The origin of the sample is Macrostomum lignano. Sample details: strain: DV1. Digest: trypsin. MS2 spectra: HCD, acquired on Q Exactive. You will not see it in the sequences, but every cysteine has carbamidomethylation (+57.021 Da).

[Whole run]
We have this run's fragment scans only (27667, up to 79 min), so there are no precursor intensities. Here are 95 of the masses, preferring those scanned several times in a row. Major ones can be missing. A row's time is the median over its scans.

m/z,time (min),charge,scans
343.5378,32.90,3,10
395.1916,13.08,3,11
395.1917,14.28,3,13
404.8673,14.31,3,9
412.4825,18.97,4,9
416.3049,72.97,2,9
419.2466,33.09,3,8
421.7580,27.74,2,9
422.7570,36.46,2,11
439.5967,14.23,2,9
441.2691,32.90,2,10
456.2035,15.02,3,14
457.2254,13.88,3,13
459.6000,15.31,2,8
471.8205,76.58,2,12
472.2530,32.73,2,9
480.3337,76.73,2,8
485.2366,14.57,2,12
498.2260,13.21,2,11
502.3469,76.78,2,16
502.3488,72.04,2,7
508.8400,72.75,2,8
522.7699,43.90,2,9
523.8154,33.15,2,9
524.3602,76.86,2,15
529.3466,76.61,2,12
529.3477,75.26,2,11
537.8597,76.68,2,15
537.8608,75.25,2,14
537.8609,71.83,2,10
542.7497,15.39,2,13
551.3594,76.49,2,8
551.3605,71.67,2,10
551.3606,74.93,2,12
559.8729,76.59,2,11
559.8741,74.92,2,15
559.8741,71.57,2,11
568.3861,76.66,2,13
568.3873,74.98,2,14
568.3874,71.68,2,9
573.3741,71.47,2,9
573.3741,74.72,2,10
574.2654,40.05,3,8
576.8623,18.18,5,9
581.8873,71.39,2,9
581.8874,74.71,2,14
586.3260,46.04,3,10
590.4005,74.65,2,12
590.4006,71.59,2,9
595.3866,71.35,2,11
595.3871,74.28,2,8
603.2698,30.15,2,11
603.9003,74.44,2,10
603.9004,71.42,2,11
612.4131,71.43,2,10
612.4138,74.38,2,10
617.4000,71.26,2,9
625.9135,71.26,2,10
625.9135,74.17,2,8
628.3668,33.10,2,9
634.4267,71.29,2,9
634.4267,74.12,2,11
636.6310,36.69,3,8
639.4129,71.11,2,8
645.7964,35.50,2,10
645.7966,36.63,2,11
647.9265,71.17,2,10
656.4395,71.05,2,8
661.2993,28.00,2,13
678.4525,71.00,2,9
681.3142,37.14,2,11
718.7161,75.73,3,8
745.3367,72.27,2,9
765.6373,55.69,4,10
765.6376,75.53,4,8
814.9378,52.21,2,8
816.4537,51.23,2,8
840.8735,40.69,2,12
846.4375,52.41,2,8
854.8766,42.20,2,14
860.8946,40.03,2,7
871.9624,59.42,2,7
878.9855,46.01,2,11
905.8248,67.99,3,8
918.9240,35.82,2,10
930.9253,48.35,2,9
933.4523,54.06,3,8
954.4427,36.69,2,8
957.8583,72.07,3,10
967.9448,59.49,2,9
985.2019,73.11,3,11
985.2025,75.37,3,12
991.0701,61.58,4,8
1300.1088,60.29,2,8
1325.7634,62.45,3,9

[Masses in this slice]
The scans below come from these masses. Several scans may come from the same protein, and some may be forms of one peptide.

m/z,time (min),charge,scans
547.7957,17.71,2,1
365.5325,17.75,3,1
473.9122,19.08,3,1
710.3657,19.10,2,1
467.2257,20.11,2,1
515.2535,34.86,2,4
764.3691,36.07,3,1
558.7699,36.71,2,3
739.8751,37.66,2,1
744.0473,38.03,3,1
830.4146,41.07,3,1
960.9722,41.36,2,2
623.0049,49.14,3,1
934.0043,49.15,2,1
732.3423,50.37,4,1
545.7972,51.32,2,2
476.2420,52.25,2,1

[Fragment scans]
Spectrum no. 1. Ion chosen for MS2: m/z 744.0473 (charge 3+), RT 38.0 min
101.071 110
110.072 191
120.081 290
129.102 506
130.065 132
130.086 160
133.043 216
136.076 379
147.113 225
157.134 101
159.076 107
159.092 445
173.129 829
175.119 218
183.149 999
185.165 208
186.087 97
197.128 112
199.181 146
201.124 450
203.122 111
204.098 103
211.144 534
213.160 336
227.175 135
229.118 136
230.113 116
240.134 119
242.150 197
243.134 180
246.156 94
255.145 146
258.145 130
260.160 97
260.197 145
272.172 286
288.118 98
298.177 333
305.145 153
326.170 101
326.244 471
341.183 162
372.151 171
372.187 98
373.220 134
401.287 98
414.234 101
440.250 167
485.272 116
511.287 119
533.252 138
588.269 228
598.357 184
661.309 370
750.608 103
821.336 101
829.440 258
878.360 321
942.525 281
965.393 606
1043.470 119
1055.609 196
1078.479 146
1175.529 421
Peak assignments: immonium C(cam) 133.043, a2 173.129, y1 175.119, b2 201.124, b3-H2O 240.134, y2-NH3 255.145, b3 258.145, y2 272.172, internal PLS 298.177, b4-H2O 341.183, internal AGKD 372.187, y3 373.220, internal GKDI 414.234, b5-H2O 440.250, b6-H2O 511.287, y4 533.252, y11++ 588.269, y6 661.309, y7 821.336, b9 829.440, y8 878.360, b10 942.525, y9 965.393, b11 1055.609, y10 1078.479, y11 1175.529
Leading candidate: SLGTVAGKDIIPLSGCGACTPR
Confidence: 0.99
Other contenders: none

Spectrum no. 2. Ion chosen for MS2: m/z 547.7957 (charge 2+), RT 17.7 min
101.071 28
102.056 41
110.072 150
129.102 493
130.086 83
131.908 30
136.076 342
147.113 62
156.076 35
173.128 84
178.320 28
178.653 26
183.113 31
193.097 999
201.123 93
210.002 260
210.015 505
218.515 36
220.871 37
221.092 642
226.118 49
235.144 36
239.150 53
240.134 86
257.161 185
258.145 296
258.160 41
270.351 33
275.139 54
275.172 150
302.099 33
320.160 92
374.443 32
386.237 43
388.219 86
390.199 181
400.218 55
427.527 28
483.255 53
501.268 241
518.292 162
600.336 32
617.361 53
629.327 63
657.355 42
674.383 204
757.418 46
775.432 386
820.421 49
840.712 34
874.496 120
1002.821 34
Peak assignments: immonium Q 101.071, y1-H2O 129.102, y1-NH3 130.086, immonium Y 136.076, y1 147.113, internal VT-CO 173.128, internal VT-H2O 183.113, a2 193.097, internal VT 201.123, b2 221.092, y2-H2O 257.161, y2-NH3 258.145, y2 275.172, b3 320.160, internal TGVK 386.237, y7++ 388.219, y3 390.199, internal GVKD 400.218, y4-NH3 501.268, y4 518.292, y5-NH3 600.336, y5 617.361, y6-NH3 657.355, y6 674.383, y7-H2O 757.418, y7 775.432, b8 820.421, y8 874.496
Leading candidate: GYVTGVKDQK
Confidence: 0.99
Other contenders: none

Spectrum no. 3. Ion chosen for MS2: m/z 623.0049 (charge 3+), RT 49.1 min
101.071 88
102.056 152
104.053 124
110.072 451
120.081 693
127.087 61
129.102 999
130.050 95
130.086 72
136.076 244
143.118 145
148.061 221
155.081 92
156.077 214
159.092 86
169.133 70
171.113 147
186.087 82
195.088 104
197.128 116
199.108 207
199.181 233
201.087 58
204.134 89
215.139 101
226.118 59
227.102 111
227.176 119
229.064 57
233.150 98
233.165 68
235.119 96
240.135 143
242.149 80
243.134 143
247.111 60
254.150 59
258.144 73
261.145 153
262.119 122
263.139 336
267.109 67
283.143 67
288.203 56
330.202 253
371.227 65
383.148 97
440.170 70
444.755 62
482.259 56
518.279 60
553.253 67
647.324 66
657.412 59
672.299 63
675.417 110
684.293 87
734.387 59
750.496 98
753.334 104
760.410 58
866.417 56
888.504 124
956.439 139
Peak assignments: immonium E 102.056, immonium M 104.053, immonium H 110.072, y1-H2O 130.050, y1 148.061, b2-NH3 229.064, internal GIA 242.149, y2-H2O 243.134, y2 261.145, internal KIE 371.227, b3 383.148, b4 440.170, y7++ 444.755, y4 518.279, b5 553.253, y5 647.324, b7 753.334, y6 760.410, b8 866.417, y7 888.504
Leading candidate: MNHGIAELIKIEKELE
Confidence: 0.99
Other contenders: none

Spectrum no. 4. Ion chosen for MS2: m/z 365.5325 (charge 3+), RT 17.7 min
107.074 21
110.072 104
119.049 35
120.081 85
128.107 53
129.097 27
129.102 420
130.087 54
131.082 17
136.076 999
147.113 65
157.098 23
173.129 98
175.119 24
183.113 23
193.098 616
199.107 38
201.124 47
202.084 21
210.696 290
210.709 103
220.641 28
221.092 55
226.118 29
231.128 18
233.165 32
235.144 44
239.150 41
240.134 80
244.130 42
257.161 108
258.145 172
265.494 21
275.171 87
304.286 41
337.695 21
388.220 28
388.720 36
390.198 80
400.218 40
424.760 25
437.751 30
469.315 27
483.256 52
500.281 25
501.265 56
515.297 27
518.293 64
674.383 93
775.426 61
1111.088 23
Same neutral mass as scan 2, in a different charge state and at about the same time. Shared peaks include that scan's b2, y1, y2, y3, y4, y6, y7 and y7++.
Peak assignments: y1-H2O 129.102, y1-NH3 130.087, immonium Y 136.076, y1 147.113, internal GV 157.098, internal VT-CO 173.129, internal VT-H2O 183.113, a2 193.098, internal VT 201.124, b2 221.092, internal KD 244.130, y2-H2O 257.161, y2-NH3 258.145, y2 275.171, y6++ 337.695, y7++ 388.220, y3 390.198, internal GVKD 400.218, y8++ 437.751, y4-H2O 500.281, y4-NH3 501.265, y4 518.293, y6 674.383, y7 775.426
Leading candidate: GYVTGVKDQK
Confidence: 0.99
Other contenders: none

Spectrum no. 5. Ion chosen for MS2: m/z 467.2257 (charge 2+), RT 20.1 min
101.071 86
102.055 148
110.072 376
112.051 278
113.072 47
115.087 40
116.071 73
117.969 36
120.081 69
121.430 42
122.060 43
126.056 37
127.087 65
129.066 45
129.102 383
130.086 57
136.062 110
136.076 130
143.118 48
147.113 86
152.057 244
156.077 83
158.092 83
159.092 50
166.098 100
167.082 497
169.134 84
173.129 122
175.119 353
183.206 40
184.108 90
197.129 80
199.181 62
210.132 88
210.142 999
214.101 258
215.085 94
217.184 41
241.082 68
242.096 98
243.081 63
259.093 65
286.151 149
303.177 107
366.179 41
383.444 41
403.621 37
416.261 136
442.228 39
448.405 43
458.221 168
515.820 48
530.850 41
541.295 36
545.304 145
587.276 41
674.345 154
Peak assignments: a1 101.071, immonium E 102.055, y1-NH3 158.092, y1 175.119, b2-H2O 242.096, b2-NH3 243.081, y2-NH3 286.151, y2 303.177, y3 416.261, parent-H2O++ 458.221, y4 545.304, y5 674.345
Leading candidate: QMEEIQR
Confidence: 0.99
Other contenders: none

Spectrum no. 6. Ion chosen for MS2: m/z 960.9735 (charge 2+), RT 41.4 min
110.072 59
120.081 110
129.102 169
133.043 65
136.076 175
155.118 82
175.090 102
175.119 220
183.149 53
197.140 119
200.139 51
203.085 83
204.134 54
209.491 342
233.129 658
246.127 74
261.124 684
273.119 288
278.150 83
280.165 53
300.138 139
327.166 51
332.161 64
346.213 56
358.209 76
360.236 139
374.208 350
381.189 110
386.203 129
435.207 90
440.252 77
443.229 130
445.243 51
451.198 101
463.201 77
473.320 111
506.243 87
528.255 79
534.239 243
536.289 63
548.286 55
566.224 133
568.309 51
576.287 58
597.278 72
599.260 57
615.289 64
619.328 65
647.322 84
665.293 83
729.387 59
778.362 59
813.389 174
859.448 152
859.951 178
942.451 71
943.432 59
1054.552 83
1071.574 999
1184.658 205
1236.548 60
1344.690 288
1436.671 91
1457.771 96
Peak assignments: y1-H2O 129.102, immonium C(cam) 133.043, y2 204.134, b3 273.119, a4 358.209, b4 386.203, y4 451.198, y5 566.224, y6 665.293, y11 1236.548, y13 1436.671
Leading candidate: TGNLVSLSEQNLVDCSGK
Confidence: 0.90
Other contenders: none
Likely interfering peptide: MAPYLCLPNCQVLGKR (2+), giving y1 175.119, b2 203.085, b3 300.138, y3 360.236, b4 463.201, y4 473.320, b5 576.287, y9 1071.574, y10 1184.658, y11 1344.690, y12 1457.771

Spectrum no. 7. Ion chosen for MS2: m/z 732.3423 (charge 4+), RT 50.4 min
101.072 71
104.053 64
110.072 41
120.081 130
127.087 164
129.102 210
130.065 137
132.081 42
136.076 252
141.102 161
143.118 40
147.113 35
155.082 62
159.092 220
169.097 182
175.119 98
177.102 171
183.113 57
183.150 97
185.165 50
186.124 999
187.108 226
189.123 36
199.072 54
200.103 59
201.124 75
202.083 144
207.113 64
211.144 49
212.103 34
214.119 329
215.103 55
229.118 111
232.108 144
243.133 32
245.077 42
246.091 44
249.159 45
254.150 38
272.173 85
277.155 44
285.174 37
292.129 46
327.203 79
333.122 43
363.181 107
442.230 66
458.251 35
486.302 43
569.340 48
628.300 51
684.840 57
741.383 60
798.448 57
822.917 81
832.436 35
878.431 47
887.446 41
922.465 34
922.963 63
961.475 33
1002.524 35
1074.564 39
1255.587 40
Peak assignments: none made
Leading candidate: not identified

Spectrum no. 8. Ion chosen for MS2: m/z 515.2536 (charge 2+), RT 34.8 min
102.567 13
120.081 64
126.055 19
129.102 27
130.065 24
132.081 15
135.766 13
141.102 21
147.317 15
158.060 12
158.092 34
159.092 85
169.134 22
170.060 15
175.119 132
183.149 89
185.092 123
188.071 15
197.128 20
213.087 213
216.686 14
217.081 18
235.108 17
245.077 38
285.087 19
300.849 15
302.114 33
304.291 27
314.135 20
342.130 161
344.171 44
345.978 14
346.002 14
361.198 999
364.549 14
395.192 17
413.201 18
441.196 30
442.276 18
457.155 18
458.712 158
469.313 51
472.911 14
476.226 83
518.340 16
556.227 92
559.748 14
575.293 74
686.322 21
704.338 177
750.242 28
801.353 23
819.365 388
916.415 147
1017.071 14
Peak assignments: y1-NH3 158.092, immonium W 159.092, y1 175.119, a2 183.149, internal PD-CO 185.092, internal PD 213.087, internal DE-CO 217.081, internal DE 245.077, internal DW 302.114, internal PDE 342.130, y2-NH3 344.171, y2 361.198, internal PDEV 441.196, y7++ 458.712, y3 476.226, internal PDEVD 556.227, y4 575.293, y5-H2O 686.322, y5 704.338, y6-H2O 801.353, y6 819.365, y7 916.415
Leading candidate: LPDEVDWR
Confidence: 0.99
Other contenders: none

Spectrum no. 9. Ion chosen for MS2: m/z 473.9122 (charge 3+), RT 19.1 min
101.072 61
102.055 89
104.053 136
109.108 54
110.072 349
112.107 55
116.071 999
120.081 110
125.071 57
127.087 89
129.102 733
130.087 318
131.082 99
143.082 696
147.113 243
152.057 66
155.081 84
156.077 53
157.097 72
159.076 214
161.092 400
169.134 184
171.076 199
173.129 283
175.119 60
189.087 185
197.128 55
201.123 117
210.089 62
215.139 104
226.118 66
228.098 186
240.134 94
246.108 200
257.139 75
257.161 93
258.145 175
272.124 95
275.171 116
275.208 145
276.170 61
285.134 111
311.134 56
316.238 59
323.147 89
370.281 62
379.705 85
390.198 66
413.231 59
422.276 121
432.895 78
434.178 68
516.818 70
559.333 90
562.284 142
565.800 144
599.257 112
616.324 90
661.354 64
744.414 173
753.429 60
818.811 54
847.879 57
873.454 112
Peak assignments: immonium Q 101.072, immonium E 102.055, immonium H 110.072, immonium F 120.081, y1-H2O 129.102, y1-NH3 130.087, y1 147.113, a2 161.092, b2-H2O 171.076, b2 189.087, internal TGS-H2O 228.098, internal GSL-H2O 240.134, internal TGS 246.108, internal GSL 258.145, b3-H2O 272.124, y2 275.208, internal GQH 323.147, internal HFK 413.231, y3 422.276, y4 559.333, y10++ 565.800, y11++ 616.324, y6 744.414, y7 873.454
Leading candidate: STTGSLEGQHFKK
Confidence: 0.99
Other contenders: none

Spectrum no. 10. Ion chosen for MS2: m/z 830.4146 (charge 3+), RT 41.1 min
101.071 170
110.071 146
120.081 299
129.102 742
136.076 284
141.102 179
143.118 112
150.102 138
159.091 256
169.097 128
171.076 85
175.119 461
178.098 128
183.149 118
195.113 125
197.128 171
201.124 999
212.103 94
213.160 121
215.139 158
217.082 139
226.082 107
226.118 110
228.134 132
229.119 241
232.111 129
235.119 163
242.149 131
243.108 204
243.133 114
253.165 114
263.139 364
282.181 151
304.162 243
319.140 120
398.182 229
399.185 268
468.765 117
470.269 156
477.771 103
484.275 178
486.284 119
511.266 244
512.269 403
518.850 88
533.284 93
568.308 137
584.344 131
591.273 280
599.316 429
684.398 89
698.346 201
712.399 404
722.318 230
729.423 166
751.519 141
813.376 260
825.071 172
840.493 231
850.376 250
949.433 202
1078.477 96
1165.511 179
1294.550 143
Peak assignments: immonium Q 101.071, y1 175.119, b2-NH3 253.165, y2 304.162, b8-H2O++ 468.765, b4 470.269, b8++ 477.771, b9-NH3++ 533.284, y5 591.273, b5 599.316, b6 712.399, y6 722.318, b7 840.493, y7 850.376, y8 949.433, y9 1078.477, y10 1165.511, y11 1294.550
Leading candidate: LRAEEIKNQLESEVQMSAEER
Confidence: 0.99
Other contenders: none

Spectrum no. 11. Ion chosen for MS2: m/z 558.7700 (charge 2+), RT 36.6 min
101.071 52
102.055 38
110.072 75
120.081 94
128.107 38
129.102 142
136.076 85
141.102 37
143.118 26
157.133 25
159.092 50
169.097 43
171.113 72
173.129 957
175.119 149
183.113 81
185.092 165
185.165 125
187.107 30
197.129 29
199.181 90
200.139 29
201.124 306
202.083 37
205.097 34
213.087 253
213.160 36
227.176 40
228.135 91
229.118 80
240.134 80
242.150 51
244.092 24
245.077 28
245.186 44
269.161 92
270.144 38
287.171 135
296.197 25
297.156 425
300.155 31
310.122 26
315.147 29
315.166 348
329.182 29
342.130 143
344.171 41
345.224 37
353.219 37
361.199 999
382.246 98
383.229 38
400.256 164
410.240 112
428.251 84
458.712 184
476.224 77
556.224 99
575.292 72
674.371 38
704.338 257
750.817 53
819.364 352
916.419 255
Compared with scan 8, the neutral mass is about 87.03 Da heavier. Shared peaks include scan 8's y1, y2, y3, y4, y5, y6, y7 and y7++.
Peak assignments: immonium E 102.055, immonium W 159.092, a2 173.129, y1 175.119, b2-H2O 183.113, internal PD-CO 185.092, b2 201.124, internal PD 213.087, internal EV 229.118, internal DE 245.077, internal PDE 342.130, y2-NH3 344.171, y2 361.199, y7++ 458.712, y3 476.224, internal PDEVD 556.224, y4 575.292, y5 704.338, y6 819.364, y7 916.419
Leading candidate: SLPDEVDWR
Confidence: 0.99
Other contenders: none

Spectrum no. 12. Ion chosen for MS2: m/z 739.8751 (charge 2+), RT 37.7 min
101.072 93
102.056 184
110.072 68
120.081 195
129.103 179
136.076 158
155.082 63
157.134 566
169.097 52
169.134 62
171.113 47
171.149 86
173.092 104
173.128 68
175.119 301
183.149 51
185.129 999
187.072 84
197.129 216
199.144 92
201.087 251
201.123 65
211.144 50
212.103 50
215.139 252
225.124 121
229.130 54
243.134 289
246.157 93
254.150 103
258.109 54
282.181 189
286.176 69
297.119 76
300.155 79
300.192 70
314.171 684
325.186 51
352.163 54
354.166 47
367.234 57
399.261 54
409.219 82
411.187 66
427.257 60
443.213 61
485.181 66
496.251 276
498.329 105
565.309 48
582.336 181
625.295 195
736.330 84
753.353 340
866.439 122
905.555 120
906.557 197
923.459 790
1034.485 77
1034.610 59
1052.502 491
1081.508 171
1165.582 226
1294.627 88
Peak assignments: immonium Q 101.072, immonium E 102.056, immonium Y 136.076, a2 157.134, internal GL 171.113, internal AE-CO 173.092, y1 175.119, b2 185.129, internal EG 187.072, internal AE 201.087, internal EL-CO 215.139, internal EL-H2O 225.124, y2-NH3 229.130, internal EL 243.134, y2 246.157, internal QE 258.109, a3 286.176, internal LEG 300.155, b3 314.171, a4 399.261, y3 409.219, b4 427.257, internal AELE 443.213, y4 496.251, y5 625.295, y6-NH3 736.330, y6 753.353, y7 866.439, y8 923.459, y9-H2O 1034.485, y9 1052.502, y10 1165.582, y11 1294.627
Leading candidate: LAELEGLQESYAR
Confidence: 0.99
Other contenders: none

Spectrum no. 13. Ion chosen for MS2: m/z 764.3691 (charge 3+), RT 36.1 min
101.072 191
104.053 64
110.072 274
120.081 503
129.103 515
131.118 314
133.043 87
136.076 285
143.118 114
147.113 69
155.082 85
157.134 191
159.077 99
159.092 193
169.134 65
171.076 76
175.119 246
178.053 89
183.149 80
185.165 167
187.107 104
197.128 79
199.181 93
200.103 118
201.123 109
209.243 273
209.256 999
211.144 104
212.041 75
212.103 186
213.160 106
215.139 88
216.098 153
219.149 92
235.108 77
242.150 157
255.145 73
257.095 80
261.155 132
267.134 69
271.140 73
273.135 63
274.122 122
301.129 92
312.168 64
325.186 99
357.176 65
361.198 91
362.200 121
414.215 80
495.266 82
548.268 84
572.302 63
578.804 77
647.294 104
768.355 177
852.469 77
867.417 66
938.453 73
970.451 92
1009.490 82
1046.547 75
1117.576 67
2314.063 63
Peak assignments: immonium Q 101.072, immonium H 110.072, y1-H2O 129.103, immonium C(cam) 133.043, immonium Y 136.076, y1 147.113, y2-NH3 187.107, y3 261.155, b2 274.122, y6 548.268, y8 768.355, y9 867.417, y10 938.453, y20++ 1009.490
Leading candidate: LCSETQLDHGVLAVGYGTEGGK
Confidence: 0.90
Other contenders: none

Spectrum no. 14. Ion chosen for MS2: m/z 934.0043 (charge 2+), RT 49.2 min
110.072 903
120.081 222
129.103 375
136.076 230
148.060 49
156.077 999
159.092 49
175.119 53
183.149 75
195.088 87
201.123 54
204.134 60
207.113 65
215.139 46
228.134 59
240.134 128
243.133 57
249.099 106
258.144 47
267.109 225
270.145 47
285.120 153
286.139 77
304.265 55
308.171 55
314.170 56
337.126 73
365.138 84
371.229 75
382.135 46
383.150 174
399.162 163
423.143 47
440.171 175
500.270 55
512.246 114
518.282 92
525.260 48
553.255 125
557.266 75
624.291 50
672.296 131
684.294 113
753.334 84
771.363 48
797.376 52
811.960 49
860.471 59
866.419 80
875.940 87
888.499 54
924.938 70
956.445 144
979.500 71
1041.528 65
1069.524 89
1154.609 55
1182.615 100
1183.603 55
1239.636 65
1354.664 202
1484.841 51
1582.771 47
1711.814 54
Same neutral mass as scan 3, at another charge and at about the same time. The peaks in common include that scan's b3, b4, b5, b7, b8, y1, y4 and y7.
Peak assignments: immonium H 110.072, y1 148.060, y2-H2O 243.133, internal HGI 308.171, internal IAE 314.170, b3-H2O 365.138, internal KIE 371.229, b3 383.150, b4-NH3 423.143, b4 440.171, y4-H2O 500.270, y4 518.282, a5 525.260, b5 553.255, b6 624.291, b7 753.334, b15++ 860.471, b8 866.419, y7 888.499, b9 979.500
Leading candidate: MNHGIAELIKIEKELE
Confidence: 0.99
Other contenders: none

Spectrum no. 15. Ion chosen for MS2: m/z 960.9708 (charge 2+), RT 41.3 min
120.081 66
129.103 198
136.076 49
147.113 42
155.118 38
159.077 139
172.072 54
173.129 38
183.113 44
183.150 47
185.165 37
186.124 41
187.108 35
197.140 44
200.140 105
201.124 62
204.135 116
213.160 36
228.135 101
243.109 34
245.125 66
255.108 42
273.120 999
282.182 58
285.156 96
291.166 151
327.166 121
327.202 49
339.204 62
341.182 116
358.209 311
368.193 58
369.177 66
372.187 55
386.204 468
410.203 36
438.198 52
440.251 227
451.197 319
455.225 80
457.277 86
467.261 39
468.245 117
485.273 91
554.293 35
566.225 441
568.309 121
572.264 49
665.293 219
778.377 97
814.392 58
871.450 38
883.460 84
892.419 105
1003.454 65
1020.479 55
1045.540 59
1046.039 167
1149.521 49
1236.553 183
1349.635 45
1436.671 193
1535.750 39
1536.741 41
Same precursor as scan 6 and at about the same time. Shared peaks include scan 6's b3, b4, y2, y4, y5, y6, y11 and y13.
Peak assignments: y1-H2O 129.103, y1 147.113, b2 159.077, internal GN 172.072, internal SL-CO 173.129, internal SL-H2O 183.113, internal LV-CO 185.165, y2-H2O 186.124, y2-NH3 187.108, internal NL-CO 200.140, internal SL 201.124, y2 204.135, internal LV 213.160, internal NL 228.135, internal QN 243.109, a3 245.125, b3-H2O 255.108, b3 273.120, internal GNL 285.156, y3 291.166, internal NLV 327.202, a4 358.209, b4-H2O 368.193, b4-NH3 369.177, b4 386.204, y4 451.197, a5 457.277, b5-H2O 467.261, b5-NH3 468.245, b5 485.273, b6-H2O 554.293, y5 566.225, y6 665.293, y7 778.377, b9-H2O 883.460, y8 892.419, y9-NH3 1003.454, y9 1020.479, y10 1149.521, y11 1236.553, y12 1349.635, y13 1436.671, y14 1535.750, y14 isotope 1536.741
Leading candidate: TGNLVSLSEQNLVDCSGK
Confidence: 0.99
Other contenders: none

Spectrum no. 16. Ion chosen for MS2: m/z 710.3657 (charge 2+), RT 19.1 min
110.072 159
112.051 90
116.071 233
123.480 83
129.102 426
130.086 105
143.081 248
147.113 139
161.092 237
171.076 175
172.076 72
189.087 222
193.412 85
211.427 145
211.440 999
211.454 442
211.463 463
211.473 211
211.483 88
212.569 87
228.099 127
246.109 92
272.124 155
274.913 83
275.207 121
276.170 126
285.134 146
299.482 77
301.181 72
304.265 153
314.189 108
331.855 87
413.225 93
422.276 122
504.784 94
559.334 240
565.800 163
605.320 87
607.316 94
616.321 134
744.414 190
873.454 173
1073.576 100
Same neutral mass as scan 9, in a different charge state and at about the same time. Recurring here: scan 9's y1, y2, y3, y4, y6, y7, y10++ and y11++.
Peak assignments: immonium H 110.072, y1-H2O 129.102, y1-NH3 130.086, y1 147.113, a2 161.092, b2-H2O 171.076, b2 189.087, internal TGS-H2O 228.099, internal TGS 246.109, b3-H2O 272.124, y2 275.207, y3 422.276, y4 559.334, y10++ 565.800, y11-H2O++ 607.316, y11++ 616.321, y6 744.414, y7 873.454, y9 1073.576
Leading candidate: STTGSLEGQHFKK
Confidence: 0.99
Other contenders: none

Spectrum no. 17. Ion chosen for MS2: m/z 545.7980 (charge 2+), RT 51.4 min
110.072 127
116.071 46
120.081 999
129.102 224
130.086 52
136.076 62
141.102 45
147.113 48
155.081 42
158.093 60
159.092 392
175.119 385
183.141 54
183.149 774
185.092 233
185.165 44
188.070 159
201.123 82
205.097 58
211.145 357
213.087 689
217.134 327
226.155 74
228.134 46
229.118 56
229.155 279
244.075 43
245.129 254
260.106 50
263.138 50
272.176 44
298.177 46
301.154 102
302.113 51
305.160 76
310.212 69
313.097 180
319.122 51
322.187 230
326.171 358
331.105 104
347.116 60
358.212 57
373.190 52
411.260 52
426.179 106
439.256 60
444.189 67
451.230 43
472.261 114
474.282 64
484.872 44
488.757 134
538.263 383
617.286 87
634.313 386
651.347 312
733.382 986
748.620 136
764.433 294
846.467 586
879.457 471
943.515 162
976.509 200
Peak assignments: immonium F 120.081, y1-NH3 158.093, immonium W 159.092, y1 175.119, a2 217.134, b2 245.129, internal PIV 310.212, b3 358.212, internal IVC 373.190, y7++ 472.261, y3 474.282, y4-NH3 617.286, y4 634.313, y5 733.382, y6 846.467, y7 943.515
Leading candidate: FPIVCWIR
Confidence: 0.99
Other contenders: none

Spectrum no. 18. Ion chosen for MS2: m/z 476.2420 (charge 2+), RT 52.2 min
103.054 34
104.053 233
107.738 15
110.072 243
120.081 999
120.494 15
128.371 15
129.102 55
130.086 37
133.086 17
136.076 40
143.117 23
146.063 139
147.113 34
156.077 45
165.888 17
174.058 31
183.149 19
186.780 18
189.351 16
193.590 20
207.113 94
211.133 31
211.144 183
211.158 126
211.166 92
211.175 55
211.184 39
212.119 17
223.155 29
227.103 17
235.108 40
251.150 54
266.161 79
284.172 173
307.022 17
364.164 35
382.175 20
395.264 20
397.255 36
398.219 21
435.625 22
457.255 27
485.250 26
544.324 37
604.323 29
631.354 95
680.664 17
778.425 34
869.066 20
Peak assignments: immonium M 104.053, immonium H 110.072, immonium F 120.081, y1-H2O 129.102, y1-NH3 130.086, a1 146.063, y1 147.113, b1 174.058, internal FS-CO 207.113, internal LH-CO 223.155, internal FS 235.108, internal LH 251.150, y2-H2O 266.161, y2 284.172, internal FSF-H2O 364.164, internal FSF 382.175, y3 397.255, internal FLH 398.219, internal SFLH 485.250, y4 544.324, y5 631.354, y6 778.425
Leading candidate: [Acetyl]-MFSFLHK
Confidence: 0.99
Other contenders: none

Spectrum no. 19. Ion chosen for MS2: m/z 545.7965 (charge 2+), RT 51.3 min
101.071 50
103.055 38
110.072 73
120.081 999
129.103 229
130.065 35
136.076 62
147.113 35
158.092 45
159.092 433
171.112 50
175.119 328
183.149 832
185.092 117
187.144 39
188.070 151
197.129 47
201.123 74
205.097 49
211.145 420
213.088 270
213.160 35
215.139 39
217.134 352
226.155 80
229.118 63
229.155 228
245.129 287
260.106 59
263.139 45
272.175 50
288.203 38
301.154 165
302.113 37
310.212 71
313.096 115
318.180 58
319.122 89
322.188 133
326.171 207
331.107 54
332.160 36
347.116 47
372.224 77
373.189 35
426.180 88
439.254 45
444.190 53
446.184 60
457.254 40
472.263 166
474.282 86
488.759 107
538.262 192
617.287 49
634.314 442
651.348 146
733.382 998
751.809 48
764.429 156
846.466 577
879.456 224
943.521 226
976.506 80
Same precursor as scan 17 and at about the same time. Recurring here: that scan's b2, y1, y3, y4, y5, y6, y7 and y7++.
Peak assignments: immonium F 120.081, y1-NH3 158.092, immonium W 159.092, y1 175.119, internal PI-CO 183.149, internal PI 211.145, internal IV 213.160, a2 217.134, b2 245.129, internal VC 260.106, y2 288.203, internal PIV 310.212, internal CW-CO 319.122, internal CW 347.116, internal IVC 373.189, internal VCW 446.184, y3-NH3 457.254, y7++ 472.263, y3 474.282, y4-NH3 617.287, y4 634.314, y5 733.382, y6 846.466, y7 943.521
Leading candidate: FPIVCWIR
Confidence: 0.99
Other contenders: none

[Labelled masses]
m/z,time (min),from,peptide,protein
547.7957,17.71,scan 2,GYVTGVKDQK,Cathepsin L1-like (A0A1I8GVB7)
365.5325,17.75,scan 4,GYVTGVKDQK,Cathepsin L1-like (A0A1I8GVB7)
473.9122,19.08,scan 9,STTGSLEGQHFKK,Cathepsin L1-like (A0A1I8GVB7)
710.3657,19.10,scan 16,STTGSLEGQHFKK,Cathepsin L1-like (A0A1I8GVB7)
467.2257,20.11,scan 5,QMEEIQR,FERM domain-containing protein (A0A267EGW8)
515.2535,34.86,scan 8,LPDEVDWR,Cathepsin L1-like (A0A1I8GVB7)
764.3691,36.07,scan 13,LCSETQLDHGVLAVGYGTEGGK,Cathepsin L1-like (A0A1I8GVB7)
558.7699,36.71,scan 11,SLPDEVDWR,Cathepsin L1-like (A0A1I8GVB7)
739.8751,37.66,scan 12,LAELEGLQESYAR,FERM domain-containing protein (A0A267EGW8)
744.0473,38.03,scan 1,SLGTVAGKDIIPLSGCGACTPR,Integrase catalytic domain-containing protein (A0A1I8IW35)
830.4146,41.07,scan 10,LRAEEIKNQLESEVQMSAEER,FERM domain-containing protein (A0A267EGW8)
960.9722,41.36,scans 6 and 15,TGNLVSLSEQNLVDCSGK,Cathepsin L1-like (A0A1I8GVB7)
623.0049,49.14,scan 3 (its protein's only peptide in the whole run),MNHGIAELIKIEKELE,Arginine kinase (A0A267F4U7) (rests on one peptide)
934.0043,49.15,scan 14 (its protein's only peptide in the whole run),MNHGIAELIKIEKELE,Arginine kinase (A0A267F4U7) (rests on one peptide)
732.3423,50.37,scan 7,unassigned,-
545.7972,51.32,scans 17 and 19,FPIVCWIR,Integrase catalytic domain-containing protein (A0A1I8IW35)
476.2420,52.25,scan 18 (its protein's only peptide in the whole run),[Acetyl]-MFSFLHK,EH domain-containing protein 1 (A0A1I8GQH2) (rests on one peptide)

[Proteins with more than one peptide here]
- Scans 1, 17 and 19: 2 peptides of Integrase catalytic domain-containing protein (A0A1I8IW35). These scans cover residues 1062-1069 and 1305-1326 of its 1394 residues.
- Scans 2, 4, 6, 8, 9, 11, 13, 15 and 16: 6 peptides of Cathepsin L1-like (A0A1I8GVB7). These scans cover residues 114-122, 125-134, 143-173 and 270-291 of its 331 residues.
- Scans 5, 10 and 12: 3 peptides of FERM domain-containing protein (BOX15_Mlig023185g1, A0A267EGW8). These scans cover residues 346-358, 373-379 and 389-409 of its 571 residues.